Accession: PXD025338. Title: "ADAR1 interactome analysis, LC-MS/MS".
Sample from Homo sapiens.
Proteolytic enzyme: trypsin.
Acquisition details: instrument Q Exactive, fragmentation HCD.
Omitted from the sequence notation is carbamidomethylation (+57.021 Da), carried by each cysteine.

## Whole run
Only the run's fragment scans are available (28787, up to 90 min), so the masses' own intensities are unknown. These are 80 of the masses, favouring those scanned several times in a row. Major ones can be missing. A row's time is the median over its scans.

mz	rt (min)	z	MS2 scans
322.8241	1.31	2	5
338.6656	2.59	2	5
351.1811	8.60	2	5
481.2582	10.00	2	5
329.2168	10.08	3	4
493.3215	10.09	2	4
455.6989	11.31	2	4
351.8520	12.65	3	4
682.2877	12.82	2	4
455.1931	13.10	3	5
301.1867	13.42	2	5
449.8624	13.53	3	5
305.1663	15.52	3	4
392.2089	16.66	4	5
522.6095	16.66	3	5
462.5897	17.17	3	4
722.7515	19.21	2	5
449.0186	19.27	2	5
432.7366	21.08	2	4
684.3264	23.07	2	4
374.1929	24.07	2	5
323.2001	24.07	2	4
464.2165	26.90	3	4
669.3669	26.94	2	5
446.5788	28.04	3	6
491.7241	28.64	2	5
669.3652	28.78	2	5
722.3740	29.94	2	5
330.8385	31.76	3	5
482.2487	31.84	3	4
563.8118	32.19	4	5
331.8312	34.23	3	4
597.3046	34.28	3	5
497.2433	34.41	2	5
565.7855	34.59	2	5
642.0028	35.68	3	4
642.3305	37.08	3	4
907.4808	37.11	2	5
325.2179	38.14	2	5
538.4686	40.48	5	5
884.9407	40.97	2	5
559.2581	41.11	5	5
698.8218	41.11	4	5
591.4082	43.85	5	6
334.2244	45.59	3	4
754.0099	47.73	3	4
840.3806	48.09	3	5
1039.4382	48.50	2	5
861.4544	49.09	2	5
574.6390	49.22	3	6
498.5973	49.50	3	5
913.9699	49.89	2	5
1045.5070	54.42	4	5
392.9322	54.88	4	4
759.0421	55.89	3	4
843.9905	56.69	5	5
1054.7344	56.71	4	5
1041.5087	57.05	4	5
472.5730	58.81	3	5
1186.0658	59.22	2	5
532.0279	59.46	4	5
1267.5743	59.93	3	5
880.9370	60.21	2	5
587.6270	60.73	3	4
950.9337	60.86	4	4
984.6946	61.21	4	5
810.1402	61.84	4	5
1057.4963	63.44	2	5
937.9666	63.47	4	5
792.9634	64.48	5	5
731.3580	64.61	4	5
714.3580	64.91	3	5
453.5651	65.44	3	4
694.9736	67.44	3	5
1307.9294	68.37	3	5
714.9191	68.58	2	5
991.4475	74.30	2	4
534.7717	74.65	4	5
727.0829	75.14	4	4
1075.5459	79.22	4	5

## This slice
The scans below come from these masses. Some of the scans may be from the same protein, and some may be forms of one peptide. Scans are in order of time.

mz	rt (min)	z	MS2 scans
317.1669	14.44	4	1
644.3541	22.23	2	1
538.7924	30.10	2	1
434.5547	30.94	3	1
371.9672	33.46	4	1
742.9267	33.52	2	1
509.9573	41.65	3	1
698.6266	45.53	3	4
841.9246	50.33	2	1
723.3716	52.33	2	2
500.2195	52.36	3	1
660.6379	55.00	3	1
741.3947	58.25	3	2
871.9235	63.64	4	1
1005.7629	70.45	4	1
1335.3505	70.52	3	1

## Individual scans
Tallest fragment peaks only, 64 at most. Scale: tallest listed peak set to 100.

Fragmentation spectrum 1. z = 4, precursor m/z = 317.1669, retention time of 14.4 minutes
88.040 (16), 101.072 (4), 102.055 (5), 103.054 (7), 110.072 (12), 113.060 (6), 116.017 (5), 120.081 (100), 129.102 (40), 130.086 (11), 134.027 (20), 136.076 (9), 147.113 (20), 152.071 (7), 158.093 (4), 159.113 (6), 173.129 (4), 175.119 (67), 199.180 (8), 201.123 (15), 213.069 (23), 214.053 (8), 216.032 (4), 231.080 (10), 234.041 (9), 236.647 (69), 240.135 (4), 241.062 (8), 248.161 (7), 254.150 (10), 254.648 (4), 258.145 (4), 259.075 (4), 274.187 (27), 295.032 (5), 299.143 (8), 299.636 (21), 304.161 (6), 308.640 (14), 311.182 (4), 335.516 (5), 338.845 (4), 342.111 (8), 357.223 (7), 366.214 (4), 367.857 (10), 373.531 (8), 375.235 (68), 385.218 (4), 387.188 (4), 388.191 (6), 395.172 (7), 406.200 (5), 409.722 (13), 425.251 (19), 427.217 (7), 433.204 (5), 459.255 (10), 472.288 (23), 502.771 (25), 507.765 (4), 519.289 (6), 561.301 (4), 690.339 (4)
Rank 1: FNSVKEKEER, probability 99%
Protein: Structural maintenance of chromosomes protein 3 (SMC3, Q9UQE7)
Fragment matches:
175.12: y1
304.16: y2
433.20: y3
561.30: y4
690.34: y5
409.72: y6++
459.26: y7++
502.77: y8++
335.52: y8+++
373.53: y9+++
158.09: y1-NH3
387.19: EKE internal
102.06: imm. E
120.08: imm. F

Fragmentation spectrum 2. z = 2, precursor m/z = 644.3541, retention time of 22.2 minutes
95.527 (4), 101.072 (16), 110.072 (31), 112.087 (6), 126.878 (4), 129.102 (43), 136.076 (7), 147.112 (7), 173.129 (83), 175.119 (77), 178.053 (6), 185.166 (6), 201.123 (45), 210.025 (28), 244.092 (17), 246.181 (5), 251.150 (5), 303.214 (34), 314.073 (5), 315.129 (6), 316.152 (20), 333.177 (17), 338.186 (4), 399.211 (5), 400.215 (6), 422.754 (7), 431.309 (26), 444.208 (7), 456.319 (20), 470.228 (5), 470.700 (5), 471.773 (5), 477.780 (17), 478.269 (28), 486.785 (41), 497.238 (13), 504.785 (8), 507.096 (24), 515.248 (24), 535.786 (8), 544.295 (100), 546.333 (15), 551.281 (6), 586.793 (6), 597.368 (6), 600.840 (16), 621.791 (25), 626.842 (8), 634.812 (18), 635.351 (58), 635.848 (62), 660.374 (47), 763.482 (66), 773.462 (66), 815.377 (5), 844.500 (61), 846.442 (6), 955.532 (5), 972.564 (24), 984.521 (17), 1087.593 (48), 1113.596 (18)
Rank 1: SLDQAINDKKR, probability 99%
Protein: Structural maintenance of chromosomes protein 3 (SMC3, Q9UQE7)
Fragment matches:
175.12: y1
303.21: y2
431.31: y3
546.33: y4
660.37: y5
773.46: y6
844.50: y7
422.75: y7++
972.56: y8
486.79: y8++
1087.59: y9
544.30: y9++
600.84: y10++
201.12: b2
316.15: b3
444.21: b4
515.25: b5
1113.60: b10
955.53: y8-NH3
477.78: y8-H2O++
478.27: y8-NH3++
535.79: y9-NH3++
497.24: b5-H2O
173.13: a2
635.35: p-H2O++
635.85: p-NH3++
244.09: DQ internal
315.13: DQA internal
101.07: imm. Q
112.09: imm. R-NH3

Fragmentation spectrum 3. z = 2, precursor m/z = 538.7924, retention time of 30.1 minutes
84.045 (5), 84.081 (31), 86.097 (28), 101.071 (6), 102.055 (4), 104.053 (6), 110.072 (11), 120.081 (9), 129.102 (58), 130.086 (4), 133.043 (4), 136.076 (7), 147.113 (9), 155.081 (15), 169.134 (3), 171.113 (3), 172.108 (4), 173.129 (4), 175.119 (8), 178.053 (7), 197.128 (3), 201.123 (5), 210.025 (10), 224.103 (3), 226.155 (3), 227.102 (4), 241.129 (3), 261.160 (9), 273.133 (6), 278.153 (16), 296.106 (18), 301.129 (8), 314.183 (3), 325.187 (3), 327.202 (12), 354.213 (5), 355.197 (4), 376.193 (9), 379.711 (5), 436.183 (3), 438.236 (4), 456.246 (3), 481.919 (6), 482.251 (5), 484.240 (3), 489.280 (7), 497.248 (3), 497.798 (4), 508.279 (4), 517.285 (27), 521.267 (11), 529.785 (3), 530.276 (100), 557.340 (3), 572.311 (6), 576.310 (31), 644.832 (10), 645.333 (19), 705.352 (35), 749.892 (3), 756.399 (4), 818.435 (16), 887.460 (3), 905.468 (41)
Rank 1: (+43.01)-KSLESINSR, probability 70% or K(+43.01)SLESINSR, probability 20%
Too few site-determining ions to place the modification firmly.
Protein: Large ribosomal subunit protein eL30 (RPL30, P62888)
Fragment matches for the first candidate:
175.12: y1
376.19: y3
489.28: y4
576.31: y5
705.35: y6
818.44: y7
905.47: y8
172.11: b1
887.46: y8-H2O
241.13: b2-H2O
354.21: b3-H2O
355.20: b3-NH3
484.24: b4-NH3
529.79: p-H2O++
530.28: p-NH3++
173.13: SL-CO internal
201.12: SL internal
84.05: imm. E-H2O
84.08: imm. K-NH3
86.10: imm. L/I
102.06: imm. E

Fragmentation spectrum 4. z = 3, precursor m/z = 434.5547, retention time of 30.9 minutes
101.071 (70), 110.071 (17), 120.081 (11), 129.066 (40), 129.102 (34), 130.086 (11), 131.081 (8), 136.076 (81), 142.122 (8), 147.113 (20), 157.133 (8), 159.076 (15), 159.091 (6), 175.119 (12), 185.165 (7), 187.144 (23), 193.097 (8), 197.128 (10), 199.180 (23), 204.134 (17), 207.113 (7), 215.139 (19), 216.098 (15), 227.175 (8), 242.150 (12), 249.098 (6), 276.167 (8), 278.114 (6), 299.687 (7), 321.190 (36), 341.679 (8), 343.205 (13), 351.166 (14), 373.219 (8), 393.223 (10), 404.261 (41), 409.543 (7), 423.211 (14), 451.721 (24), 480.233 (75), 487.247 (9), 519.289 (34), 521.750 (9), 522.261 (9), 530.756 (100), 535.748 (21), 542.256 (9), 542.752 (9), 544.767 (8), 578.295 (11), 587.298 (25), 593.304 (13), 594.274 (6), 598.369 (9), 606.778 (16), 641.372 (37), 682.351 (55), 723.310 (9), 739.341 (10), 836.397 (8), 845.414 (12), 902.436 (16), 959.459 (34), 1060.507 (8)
Rank 1: GALTGGYYDTRK, probability 99%
Protein: Structural maintenance of chromosomes protein 3 (SMC3, Q9UQE7)
Fragment matches:
147.11: y1
404.26: y3
519.29: y4
682.35: y5
341.68: y5++
845.41: y6
423.21: y6++
902.44: y7
451.72: y7++
959.46: y8
480.23: y8++
1060.51: y9
530.76: y9++
587.30: y10++
129.07: b2
242.15: b3
129.10: y1-H2O
130.09: y1-NH3
521.75: y9-H2O++
578.30: y10-H2O++
101.07: a2
131.08: TG-CO internal
159.08: TG internal
187.14: LT-CO internal
197.13: LT-H2O internal
215.14: LT internal
216.10: TGG internal
278.11: GGY internal
136.08: imm. Y

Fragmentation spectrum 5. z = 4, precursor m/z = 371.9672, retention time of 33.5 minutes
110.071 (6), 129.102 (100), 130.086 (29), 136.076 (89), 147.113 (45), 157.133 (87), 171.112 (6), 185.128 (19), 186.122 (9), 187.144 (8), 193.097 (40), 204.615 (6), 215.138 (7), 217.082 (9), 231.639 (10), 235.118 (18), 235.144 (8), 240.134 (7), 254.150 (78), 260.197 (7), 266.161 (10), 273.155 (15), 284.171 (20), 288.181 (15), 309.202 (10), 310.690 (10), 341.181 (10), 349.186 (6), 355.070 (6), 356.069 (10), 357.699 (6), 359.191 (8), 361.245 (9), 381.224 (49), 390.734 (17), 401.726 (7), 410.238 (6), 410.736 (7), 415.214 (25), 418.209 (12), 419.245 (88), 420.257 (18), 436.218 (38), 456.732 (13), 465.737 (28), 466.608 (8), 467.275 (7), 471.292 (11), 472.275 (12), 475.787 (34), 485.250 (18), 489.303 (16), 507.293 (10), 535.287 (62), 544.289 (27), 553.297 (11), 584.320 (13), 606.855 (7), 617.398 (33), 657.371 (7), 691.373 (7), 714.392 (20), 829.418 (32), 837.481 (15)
Rank 1: SGKYVLGYKQTLK, probability 99%
Protein: Large ribosomal subunit protein eL30 (RPL30, P62888)
Fragment matches:
147.11: y1
260.20: y2
361.25: y3
489.30: y4
617.40: y5
309.20: y5++
390.73: y6++
837.48: y7
419.25: y7++
475.79: y8++
606.86: y10++
466.61: y12+++
273.16: b3
436.22: b4
535.29: b5
129.10: y1-H2O
130.09: y1-NH3
471.29: y4-H2O
472.28: y4-NH3
410.24: y7-H2O++
410.74: y7-NH3++
467.28: y8-NH3++
418.21: b4-H2O
507.29: a5
171.11: LG internal
186.12: GK internal
187.14: TL-CO internal
215.14: TL internal
349.19: GKY internal
136.08: imm. Y

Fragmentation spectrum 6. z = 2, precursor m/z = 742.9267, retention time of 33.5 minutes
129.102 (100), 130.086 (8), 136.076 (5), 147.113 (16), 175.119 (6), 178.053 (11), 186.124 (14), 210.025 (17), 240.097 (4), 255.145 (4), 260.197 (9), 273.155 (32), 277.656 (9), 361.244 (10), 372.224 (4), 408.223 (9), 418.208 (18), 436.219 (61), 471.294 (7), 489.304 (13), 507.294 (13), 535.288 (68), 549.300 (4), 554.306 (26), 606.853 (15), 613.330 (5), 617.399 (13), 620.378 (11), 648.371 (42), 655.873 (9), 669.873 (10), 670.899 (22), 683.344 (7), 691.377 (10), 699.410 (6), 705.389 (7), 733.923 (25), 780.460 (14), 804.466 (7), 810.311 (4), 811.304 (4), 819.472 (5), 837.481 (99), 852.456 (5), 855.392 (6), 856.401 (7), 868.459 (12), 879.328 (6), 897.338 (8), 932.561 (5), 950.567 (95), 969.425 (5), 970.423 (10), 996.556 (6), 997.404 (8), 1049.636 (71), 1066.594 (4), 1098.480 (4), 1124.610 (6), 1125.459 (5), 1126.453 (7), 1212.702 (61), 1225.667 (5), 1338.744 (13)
The same neutral mass as scan 5, in a different charge state and at about the same time. Shared peaks include that scan's b5, y1, y2, y3, y4, y5, y7 and y10++.
Rank 1: SGKYVLGYKQTLK, probability 99%
Protein: Large ribosomal subunit protein eL30 (RPL30, P62888)
Fragment matches:
147.11: y1
260.20: y2
361.24: y3
489.30: y4
617.40: y5
780.46: y6
837.48: y7
950.57: y8
1049.64: y9
1212.70: y10
606.85: y10++
670.90: y11++
699.41: y12++
273.16: b3
436.22: b4
535.29: b5
648.37: b6
705.39: b7
868.46: b8
996.56: b9
1124.61: b10
1225.67: b11
613.33: b11++
1338.74: b12
669.87: b12++
129.10: y1-H2O
130.09: y1-NH3
471.29: y4-H2O
819.47: y7-H2O
932.56: y8-H2O
255.15: b3-H2O
418.21: b4-H2O
408.22: a4
507.29: a5
620.38: a6
733.92: p-H2O++
186.12: GK internal
136.08: imm. Y
Apparently also in the isolation window: MREDYDSVEQDGDEPGPQR [z=3] - y1 175.12, y5 554.31, y6 683.34, b6 810.31, y8 855.39, b7 897.34, y9 970.42, y10 1098.48, b9 1125.46

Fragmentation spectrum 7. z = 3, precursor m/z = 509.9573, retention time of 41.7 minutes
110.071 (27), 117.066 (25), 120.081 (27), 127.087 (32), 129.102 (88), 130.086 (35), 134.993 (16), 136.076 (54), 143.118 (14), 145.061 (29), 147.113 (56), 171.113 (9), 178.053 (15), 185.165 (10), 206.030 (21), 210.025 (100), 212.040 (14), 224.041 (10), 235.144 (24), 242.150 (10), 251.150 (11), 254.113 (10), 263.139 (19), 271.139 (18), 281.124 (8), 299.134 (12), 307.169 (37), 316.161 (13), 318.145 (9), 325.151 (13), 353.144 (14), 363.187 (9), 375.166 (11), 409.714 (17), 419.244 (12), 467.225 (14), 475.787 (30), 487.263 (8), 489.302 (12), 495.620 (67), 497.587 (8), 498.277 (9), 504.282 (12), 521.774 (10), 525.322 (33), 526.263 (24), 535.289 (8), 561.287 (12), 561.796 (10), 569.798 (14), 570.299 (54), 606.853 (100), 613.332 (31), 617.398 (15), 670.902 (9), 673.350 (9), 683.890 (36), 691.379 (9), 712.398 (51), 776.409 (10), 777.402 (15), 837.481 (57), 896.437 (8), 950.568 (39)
Relative to scan 5, the neutral mass is about 43.01 Da heavier. The peaks in common include scan 5's y1, y4, y5, y7, y7++, y8++ and y10++. Moved by the same mass: that scan's b3 to 316.16.
Rank 1: SGK(+43.01)YVLGYKQTLK, probability 85% or (+43.01)-SGKYVLGYKQTLK, probability 5%
Too few site-determining ions to place the modification firmly.
Protein: Large ribosomal subunit protein eL30 (RPL30, P62888)
Fragment matches for the first candidate:
147.11: y1
489.30: y4
617.40: y5
837.48: y7
419.24: y7++
950.57: y8
475.79: y8++
525.32: y9++
606.85: y10++
145.06: b2
316.16: b3
691.38: b6
129.10: y1-H2O
130.09: y1-NH3
683.89: y11-NH3++
712.40: y12-NH3++
299.13: b3-NH3
117.07: a2
504.28: p-NH3+++
143.12: LG-CO internal
171.11: LG internal
235.14: YV-CO internal
263.14: YV internal
136.08: imm. Y

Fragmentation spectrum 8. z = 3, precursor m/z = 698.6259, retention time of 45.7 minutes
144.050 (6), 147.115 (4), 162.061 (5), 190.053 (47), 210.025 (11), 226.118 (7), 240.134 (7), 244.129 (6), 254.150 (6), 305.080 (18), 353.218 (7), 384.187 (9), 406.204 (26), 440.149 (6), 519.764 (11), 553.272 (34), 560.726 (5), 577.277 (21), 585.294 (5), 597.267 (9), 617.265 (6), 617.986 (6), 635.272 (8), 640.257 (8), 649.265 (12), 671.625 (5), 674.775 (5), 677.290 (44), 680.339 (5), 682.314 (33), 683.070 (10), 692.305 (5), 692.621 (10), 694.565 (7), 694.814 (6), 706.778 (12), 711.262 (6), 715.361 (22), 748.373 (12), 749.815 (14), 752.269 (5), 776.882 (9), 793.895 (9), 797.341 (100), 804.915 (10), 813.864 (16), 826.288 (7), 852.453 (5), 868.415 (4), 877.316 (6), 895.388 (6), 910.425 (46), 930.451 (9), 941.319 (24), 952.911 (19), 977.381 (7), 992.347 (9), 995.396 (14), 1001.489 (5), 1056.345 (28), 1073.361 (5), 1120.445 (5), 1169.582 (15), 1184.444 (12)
Rank 1: unassigned

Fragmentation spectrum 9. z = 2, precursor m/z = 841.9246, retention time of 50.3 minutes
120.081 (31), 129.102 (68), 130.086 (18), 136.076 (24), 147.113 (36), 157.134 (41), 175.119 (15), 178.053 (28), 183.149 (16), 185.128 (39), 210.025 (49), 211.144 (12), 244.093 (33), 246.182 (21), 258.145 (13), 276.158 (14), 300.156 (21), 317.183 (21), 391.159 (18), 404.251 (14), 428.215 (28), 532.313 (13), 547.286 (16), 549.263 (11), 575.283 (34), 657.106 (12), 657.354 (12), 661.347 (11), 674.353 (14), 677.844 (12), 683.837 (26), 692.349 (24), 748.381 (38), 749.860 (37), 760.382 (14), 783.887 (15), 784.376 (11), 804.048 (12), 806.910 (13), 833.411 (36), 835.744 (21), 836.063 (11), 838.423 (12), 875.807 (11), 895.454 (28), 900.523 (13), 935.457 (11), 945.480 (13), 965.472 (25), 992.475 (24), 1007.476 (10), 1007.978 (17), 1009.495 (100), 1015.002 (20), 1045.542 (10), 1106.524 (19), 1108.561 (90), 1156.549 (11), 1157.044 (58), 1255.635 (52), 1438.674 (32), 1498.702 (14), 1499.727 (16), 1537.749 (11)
Rank 1: ALDQFVNFSEQKEK, probability 99%
Protein: Structural maintenance of chromosomes protein 3 (SMC3, Q9UQE7)
Fragment matches:
147.11: y1
276.16: y2
404.25: y3
532.31: y4
661.35: y5
748.38: y6
895.45: y7
1009.50: y8
1108.56: y9
1255.64: y10
692.35: y11++
1498.70: y12
749.86: y12++
185.13: b2
300.16: b3
428.22: b4
575.28: b5
674.35: b6
935.46: b8
129.10: y1-H2O
130.09: y1-NH3
258.15: y2-H2O
992.48: y8-NH3
683.84: y11-NH3++
157.13: a2
547.29: a5
833.41: p-NH3++
244.09: DQ internal
391.16: DQF internal
120.08: imm. F

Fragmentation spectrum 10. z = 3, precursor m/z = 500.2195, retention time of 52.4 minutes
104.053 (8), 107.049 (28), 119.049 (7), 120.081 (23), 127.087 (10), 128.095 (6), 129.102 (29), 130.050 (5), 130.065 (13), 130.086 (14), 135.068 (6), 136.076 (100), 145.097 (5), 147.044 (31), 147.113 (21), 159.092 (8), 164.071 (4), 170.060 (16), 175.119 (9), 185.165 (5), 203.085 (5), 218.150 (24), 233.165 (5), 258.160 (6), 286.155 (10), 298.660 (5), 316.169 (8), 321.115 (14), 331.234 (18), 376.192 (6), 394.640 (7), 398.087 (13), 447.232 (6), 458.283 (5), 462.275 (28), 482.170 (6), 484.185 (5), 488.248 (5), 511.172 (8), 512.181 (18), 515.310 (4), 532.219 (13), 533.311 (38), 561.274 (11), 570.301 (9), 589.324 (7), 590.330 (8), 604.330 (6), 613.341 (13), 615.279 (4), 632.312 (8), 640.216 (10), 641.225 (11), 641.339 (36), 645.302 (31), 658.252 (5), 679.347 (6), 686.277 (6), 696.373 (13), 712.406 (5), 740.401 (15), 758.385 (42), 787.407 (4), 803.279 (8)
Rank 1: KSEIEYYAMLAK with an iron(III) ion in place of three protons (+52.911 Da) (unlocalised), probability 90%
Protein: Large ribosomal subunit protein eL30 (RPL30, P62888)
Fragment matches:
147.11: y1
218.15: y2
331.23: y3
462.28: y4
533.31: y5
696.37: y6
398.09: b3
511.17: b4
640.22: b5
803.28: b6
129.10: y1-H2O
130.09: y1-NH3
679.35: y6-NH3
316.17: AML internal
104.05: imm. M
136.08: imm. Y

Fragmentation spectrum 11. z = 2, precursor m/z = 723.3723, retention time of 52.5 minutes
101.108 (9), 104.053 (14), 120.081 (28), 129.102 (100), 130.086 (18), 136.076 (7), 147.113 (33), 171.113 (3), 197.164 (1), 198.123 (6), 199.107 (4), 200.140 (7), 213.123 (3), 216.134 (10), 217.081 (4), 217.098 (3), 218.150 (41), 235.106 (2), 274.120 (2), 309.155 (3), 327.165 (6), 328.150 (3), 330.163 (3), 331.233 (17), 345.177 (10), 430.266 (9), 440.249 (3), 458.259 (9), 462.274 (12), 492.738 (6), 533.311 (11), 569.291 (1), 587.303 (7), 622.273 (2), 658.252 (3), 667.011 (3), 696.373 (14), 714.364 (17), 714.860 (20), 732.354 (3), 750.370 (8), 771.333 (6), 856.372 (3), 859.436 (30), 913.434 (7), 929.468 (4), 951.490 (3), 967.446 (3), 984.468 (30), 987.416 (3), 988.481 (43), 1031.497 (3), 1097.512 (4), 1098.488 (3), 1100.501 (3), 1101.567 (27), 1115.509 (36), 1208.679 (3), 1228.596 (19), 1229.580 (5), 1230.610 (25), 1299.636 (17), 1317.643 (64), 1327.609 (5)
Against scan 10, this peptide measures about 52.91 Da lighter. The peaks in common include that scan's y1, y2, y3, y4, y5 and y6. Shifted by that mass: scan 10's b3 to 345.18, b4 to 458.26, b5 to 587.30, b6 to 750.37.
Rank 1: KSEIEYYAMLAK, probability 99%
Protein: Large ribosomal subunit protein eL30 (RPL30, P62888)
Fragment matches:
147.11: y1
218.15: y2
331.23: y3
462.27: y4
533.31: y5
696.37: y6
859.44: y7
988.48: y8
1101.57: y9
1230.61: y10
1317.64: y11
216.13: b2
345.18: b3
458.26: b4
587.30: b5
750.37: b6
913.43: b7
984.47: b8
492.74: b8++
1115.51: b9
1228.60: b10
1299.64: b11
129.10: y1-H2O
130.09: y1-NH3
200.14: y2-H2O
198.12: b2-H2O
199.11: b2-NH3
327.17: b3-H2O
328.15: b3-NH3
440.25: b4-H2O
569.29: b5-H2O
732.35: b6-H2O
967.45: b8-NH3
1098.49: b9-NH3
101.11: a1
430.27: a4
714.36: p-H2O++
714.86: p-NH3++
217.08: SE internal
235.11: YA internal
330.16: SEI internal
104.05: imm. M
136.08: imm. Y

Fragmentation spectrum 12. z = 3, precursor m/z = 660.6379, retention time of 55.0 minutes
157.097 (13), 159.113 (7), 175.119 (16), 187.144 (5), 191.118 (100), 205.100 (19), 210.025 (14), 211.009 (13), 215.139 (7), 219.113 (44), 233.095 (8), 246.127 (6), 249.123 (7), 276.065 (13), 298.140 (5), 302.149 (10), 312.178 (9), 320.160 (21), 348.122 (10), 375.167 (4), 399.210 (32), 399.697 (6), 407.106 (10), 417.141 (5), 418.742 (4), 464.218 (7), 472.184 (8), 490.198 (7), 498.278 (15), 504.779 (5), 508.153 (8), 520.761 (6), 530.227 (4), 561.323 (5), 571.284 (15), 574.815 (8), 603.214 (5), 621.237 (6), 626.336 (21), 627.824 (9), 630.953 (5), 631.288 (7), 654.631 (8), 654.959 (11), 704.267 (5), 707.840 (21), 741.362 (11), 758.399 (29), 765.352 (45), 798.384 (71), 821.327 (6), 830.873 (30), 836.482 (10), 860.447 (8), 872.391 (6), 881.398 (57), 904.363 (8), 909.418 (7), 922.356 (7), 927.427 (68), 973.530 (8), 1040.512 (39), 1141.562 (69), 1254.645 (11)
Rank 1: AFTMDCITLEGDQVSHR, probability 99%
Protein: Structural maintenance of chromosomes protein 3 (SMC3, Q9UQE7)
Fragment matches:
175.12: y1
312.18: y2
399.21: y3
498.28: y4
626.34: y5
741.36: y6
798.38: y7
399.70: y7++
927.43: y8
464.22: y8++
1040.51: y9
520.76: y9++
1141.56: y10
571.28: y10++
1254.65: y11
627.82: y11++
707.84: y12++
765.35: y13++
830.87: y14++
881.40: y15++
219.11: b2
320.16: b3
909.42: y8-H2O
872.39: y15-H2O++
302.15: b3-H2O
821.33: b7-H2O
191.12: a2
654.63: p-H2O+++
654.96: p-NH3+++
187.14: IT-CO internal
205.10: TM-CO internal
215.14: IT internal
233.10: TM internal
249.12: FT internal
276.07: DC internal
348.12: TMD internal
375.17: CIT internal
407.11: MDC internal
490.20: DCIT internal
508.15: TMDC internal

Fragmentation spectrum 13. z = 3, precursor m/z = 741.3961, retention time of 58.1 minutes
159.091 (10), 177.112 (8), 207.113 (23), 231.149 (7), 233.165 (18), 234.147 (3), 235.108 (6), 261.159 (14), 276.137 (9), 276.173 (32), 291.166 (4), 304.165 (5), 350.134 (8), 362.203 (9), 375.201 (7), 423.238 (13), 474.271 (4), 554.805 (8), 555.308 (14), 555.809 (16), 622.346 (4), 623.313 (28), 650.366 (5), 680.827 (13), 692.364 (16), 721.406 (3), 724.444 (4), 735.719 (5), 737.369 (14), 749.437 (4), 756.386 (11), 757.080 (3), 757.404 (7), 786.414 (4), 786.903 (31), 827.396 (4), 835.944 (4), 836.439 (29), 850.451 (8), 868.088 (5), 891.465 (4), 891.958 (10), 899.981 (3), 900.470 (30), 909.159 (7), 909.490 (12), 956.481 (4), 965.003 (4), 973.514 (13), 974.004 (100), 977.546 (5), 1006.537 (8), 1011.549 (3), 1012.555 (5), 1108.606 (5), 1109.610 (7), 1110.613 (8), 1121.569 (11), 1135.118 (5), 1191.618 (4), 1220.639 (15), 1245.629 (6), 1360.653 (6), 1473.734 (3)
Rank 1: unidentified

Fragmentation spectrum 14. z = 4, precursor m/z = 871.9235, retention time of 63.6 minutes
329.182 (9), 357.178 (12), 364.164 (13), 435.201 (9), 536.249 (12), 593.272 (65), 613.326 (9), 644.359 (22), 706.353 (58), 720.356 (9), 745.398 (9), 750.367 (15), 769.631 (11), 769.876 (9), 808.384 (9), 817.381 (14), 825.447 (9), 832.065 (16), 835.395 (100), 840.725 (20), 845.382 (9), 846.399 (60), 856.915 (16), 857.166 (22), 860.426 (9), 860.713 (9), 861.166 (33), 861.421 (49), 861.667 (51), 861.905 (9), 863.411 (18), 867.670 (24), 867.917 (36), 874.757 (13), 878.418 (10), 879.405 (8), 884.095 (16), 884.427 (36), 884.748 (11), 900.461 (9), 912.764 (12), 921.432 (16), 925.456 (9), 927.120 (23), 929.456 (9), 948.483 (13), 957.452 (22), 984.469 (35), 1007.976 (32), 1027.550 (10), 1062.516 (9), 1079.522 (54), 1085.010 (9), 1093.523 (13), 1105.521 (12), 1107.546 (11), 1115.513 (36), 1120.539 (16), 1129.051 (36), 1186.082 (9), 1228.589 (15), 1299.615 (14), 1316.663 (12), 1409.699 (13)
Compared with scan 11, this peptide measures about 2038.93 Da heavier. Recurring here: scan 11's b6, b8, b9, b10 and b11.
Rank 1: KSEIEYYAMLAK(+43.01)TGVHHYSGNNIELGTACGK, probability 90%
Protein: Large ribosomal subunit protein eL30 (RPL30, P62888)
Fragment matches:
364.16: y3
435.20: y4
536.25: y5
593.27: y6
706.35: y7
835.40: y8
948.48: y9
1062.52: y10
879.41: y16++
957.45: y18++
1007.98: y19++
1093.52: y20++
1129.05: y21++
750.37: b6
984.47: b8
1115.51: b9
1228.59: b10
1299.62: b11
808.38: b21+++
846.40: b22+++
884.10: b23+++
927.12: b24+++
817.38: y8-H2O
1085.01: y20-NH3++
1120.54: y21-NH3++
867.67: p-NH3++++
357.18: NIE internal
867.92: p-NH3++++ iso1
884.43: b23+++ iso1

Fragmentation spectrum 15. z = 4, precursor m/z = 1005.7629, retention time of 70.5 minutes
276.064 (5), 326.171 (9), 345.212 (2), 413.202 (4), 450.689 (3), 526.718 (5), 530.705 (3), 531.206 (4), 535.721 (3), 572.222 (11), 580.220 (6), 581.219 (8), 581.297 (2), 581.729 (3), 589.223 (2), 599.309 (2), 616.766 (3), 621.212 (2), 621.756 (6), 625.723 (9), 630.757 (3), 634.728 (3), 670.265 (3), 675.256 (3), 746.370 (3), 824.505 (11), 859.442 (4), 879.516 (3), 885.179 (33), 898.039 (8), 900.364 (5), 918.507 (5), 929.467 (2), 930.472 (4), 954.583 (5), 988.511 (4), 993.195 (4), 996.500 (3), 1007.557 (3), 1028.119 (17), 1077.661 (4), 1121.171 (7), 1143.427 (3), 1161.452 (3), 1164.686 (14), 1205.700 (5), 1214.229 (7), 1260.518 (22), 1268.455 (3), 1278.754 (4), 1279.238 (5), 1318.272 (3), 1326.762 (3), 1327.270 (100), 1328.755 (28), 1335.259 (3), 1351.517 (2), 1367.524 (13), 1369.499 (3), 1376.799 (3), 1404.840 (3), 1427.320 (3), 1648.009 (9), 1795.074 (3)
Rank 1: DCGCKP(+15.99)CICTVPEVSSVFIFPPKPKDVLTITLTPK, probability 40%
Fragment matches:
345.21: y3
1648.01: y15
824.51: y15++
1795.07: y16
898.04: y16++
954.58: y17++
1028.12: y18++
1077.66: y19++
1121.17: y20++
1164.69: y21++
1214.23: y22++
1278.75: y23++
1327.27: y24++
885.18: y24+++
1376.80: y25++
1427.32: y26++
276.06: b2
621.21: b5
1268.46: b10
634.73: b10++
1367.52: b11
1205.70: y22-NH3++
1318.27: y24-H2O++
625.72: b10-H2O++
675.26: b11-H2O++
326.17: VPE internal
413.20: PEVS internal

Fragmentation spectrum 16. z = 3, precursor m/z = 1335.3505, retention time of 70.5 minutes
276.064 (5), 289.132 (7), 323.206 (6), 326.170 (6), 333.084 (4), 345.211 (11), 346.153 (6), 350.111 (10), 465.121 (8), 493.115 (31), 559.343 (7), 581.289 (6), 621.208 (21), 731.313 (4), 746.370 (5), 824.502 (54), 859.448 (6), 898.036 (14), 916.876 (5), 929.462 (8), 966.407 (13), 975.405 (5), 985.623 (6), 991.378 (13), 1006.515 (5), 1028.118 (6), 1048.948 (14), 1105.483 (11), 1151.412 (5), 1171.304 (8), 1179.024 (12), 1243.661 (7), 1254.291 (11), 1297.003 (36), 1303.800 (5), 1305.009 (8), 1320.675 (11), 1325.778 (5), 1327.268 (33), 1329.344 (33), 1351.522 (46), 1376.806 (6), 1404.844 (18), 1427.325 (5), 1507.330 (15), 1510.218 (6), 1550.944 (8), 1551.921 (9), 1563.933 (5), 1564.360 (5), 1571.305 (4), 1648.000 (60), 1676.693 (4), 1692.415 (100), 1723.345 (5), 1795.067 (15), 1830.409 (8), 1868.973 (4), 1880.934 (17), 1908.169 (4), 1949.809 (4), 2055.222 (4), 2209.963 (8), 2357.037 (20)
Rank 1: DCGCKPCICTVPEVSSVFIFPPKPKDVLTITLTPK, probability 99%
Fragment matches:
345.21: y3
559.34: y5
985.62: y9
1325.78: y12
1550.94: y14
1648.00: y15
824.50: y15++
1795.07: y16
898.04: y16++
1908.17: y17
2055.22: y18
1028.12: y18++
1327.27: y24++
1376.81: y25++
1427.33: y26++
1507.33: y27++
1692.42: y30++
1243.66: y33+++
1297.00: y34+++
276.06: b2
333.08: b3
493.12: b4
621.21: b5
991.38: b8
1151.41: b9
1351.52: b11
1676.69: b14
1949.81: b17
975.41: b17++
1048.95: b18++
2209.96: b19
1105.48: b19++
2357.04: b20
1179.02: b20++
1510.22: b26++
1723.35: b30++
1830.41: b32++
1880.93: b33++
916.88: b16-H2O++
966.41: b17-H2O++
465.12: a4
1329.34: p-H2O+++
289.13: CK internal
323.21: PPK internal
326.17: VPE internal
346.15: GCK internal

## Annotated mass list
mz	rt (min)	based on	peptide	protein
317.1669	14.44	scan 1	FNSVKEKEER	SMC3
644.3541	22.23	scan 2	SLDQAINDKKR	SMC3
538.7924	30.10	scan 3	(+43.01)-KSLESINSR (site uncertain)	RPL30
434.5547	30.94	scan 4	GALTGGYYDTRK	SMC3
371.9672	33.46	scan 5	SGKYVLGYKQTLK	RPL30
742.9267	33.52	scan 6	SGKYVLGYKQTLK	RPL30
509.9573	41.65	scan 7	SGK(+43.01)YVLGYKQTLK (site uncertain)	RPL30
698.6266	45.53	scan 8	unassigned	-
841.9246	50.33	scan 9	ALDQFVNFSEQKEK	SMC3
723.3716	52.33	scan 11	KSEIEYYAMLAK	RPL30
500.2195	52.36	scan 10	KSEIEYYAMLAK with an iron(III) ion in place of three protons (+52.911 Da) (unlocalised)	RPL30
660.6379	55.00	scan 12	AFTMDCITLEGDQVSHR	SMC3
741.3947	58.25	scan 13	unassigned	-
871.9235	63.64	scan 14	KSEIEYYAMLAK(+43.01)TGVHHYSGNNIELGTACGK	RPL30
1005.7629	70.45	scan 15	DCGCKP(+15.99)CICTVPEVSSVFIFPPKPKDVLTITLTPK (only a guess)	-
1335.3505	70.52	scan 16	DCGCKPCICTVPEVSSVFIFPPKPKDVLTITLTPK	-

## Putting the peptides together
- Scans 1, 2, 4, 9 and 12: 5 peptides of Structural maintenance of chromosomes protein 3 (SMC3, Q9UQE7). These scans cover residues 351-360, 401-411, 645-673 and 986-999 of its 1217 residues.
- Scans 3, 5, 6, 7, 10, 11 and 14: 4 peptides of Large ribosomal subunit protein eL30 (RPL30, P62888). These scans cover residues 9-17, 24-36 and 57-87 of its 115 residues.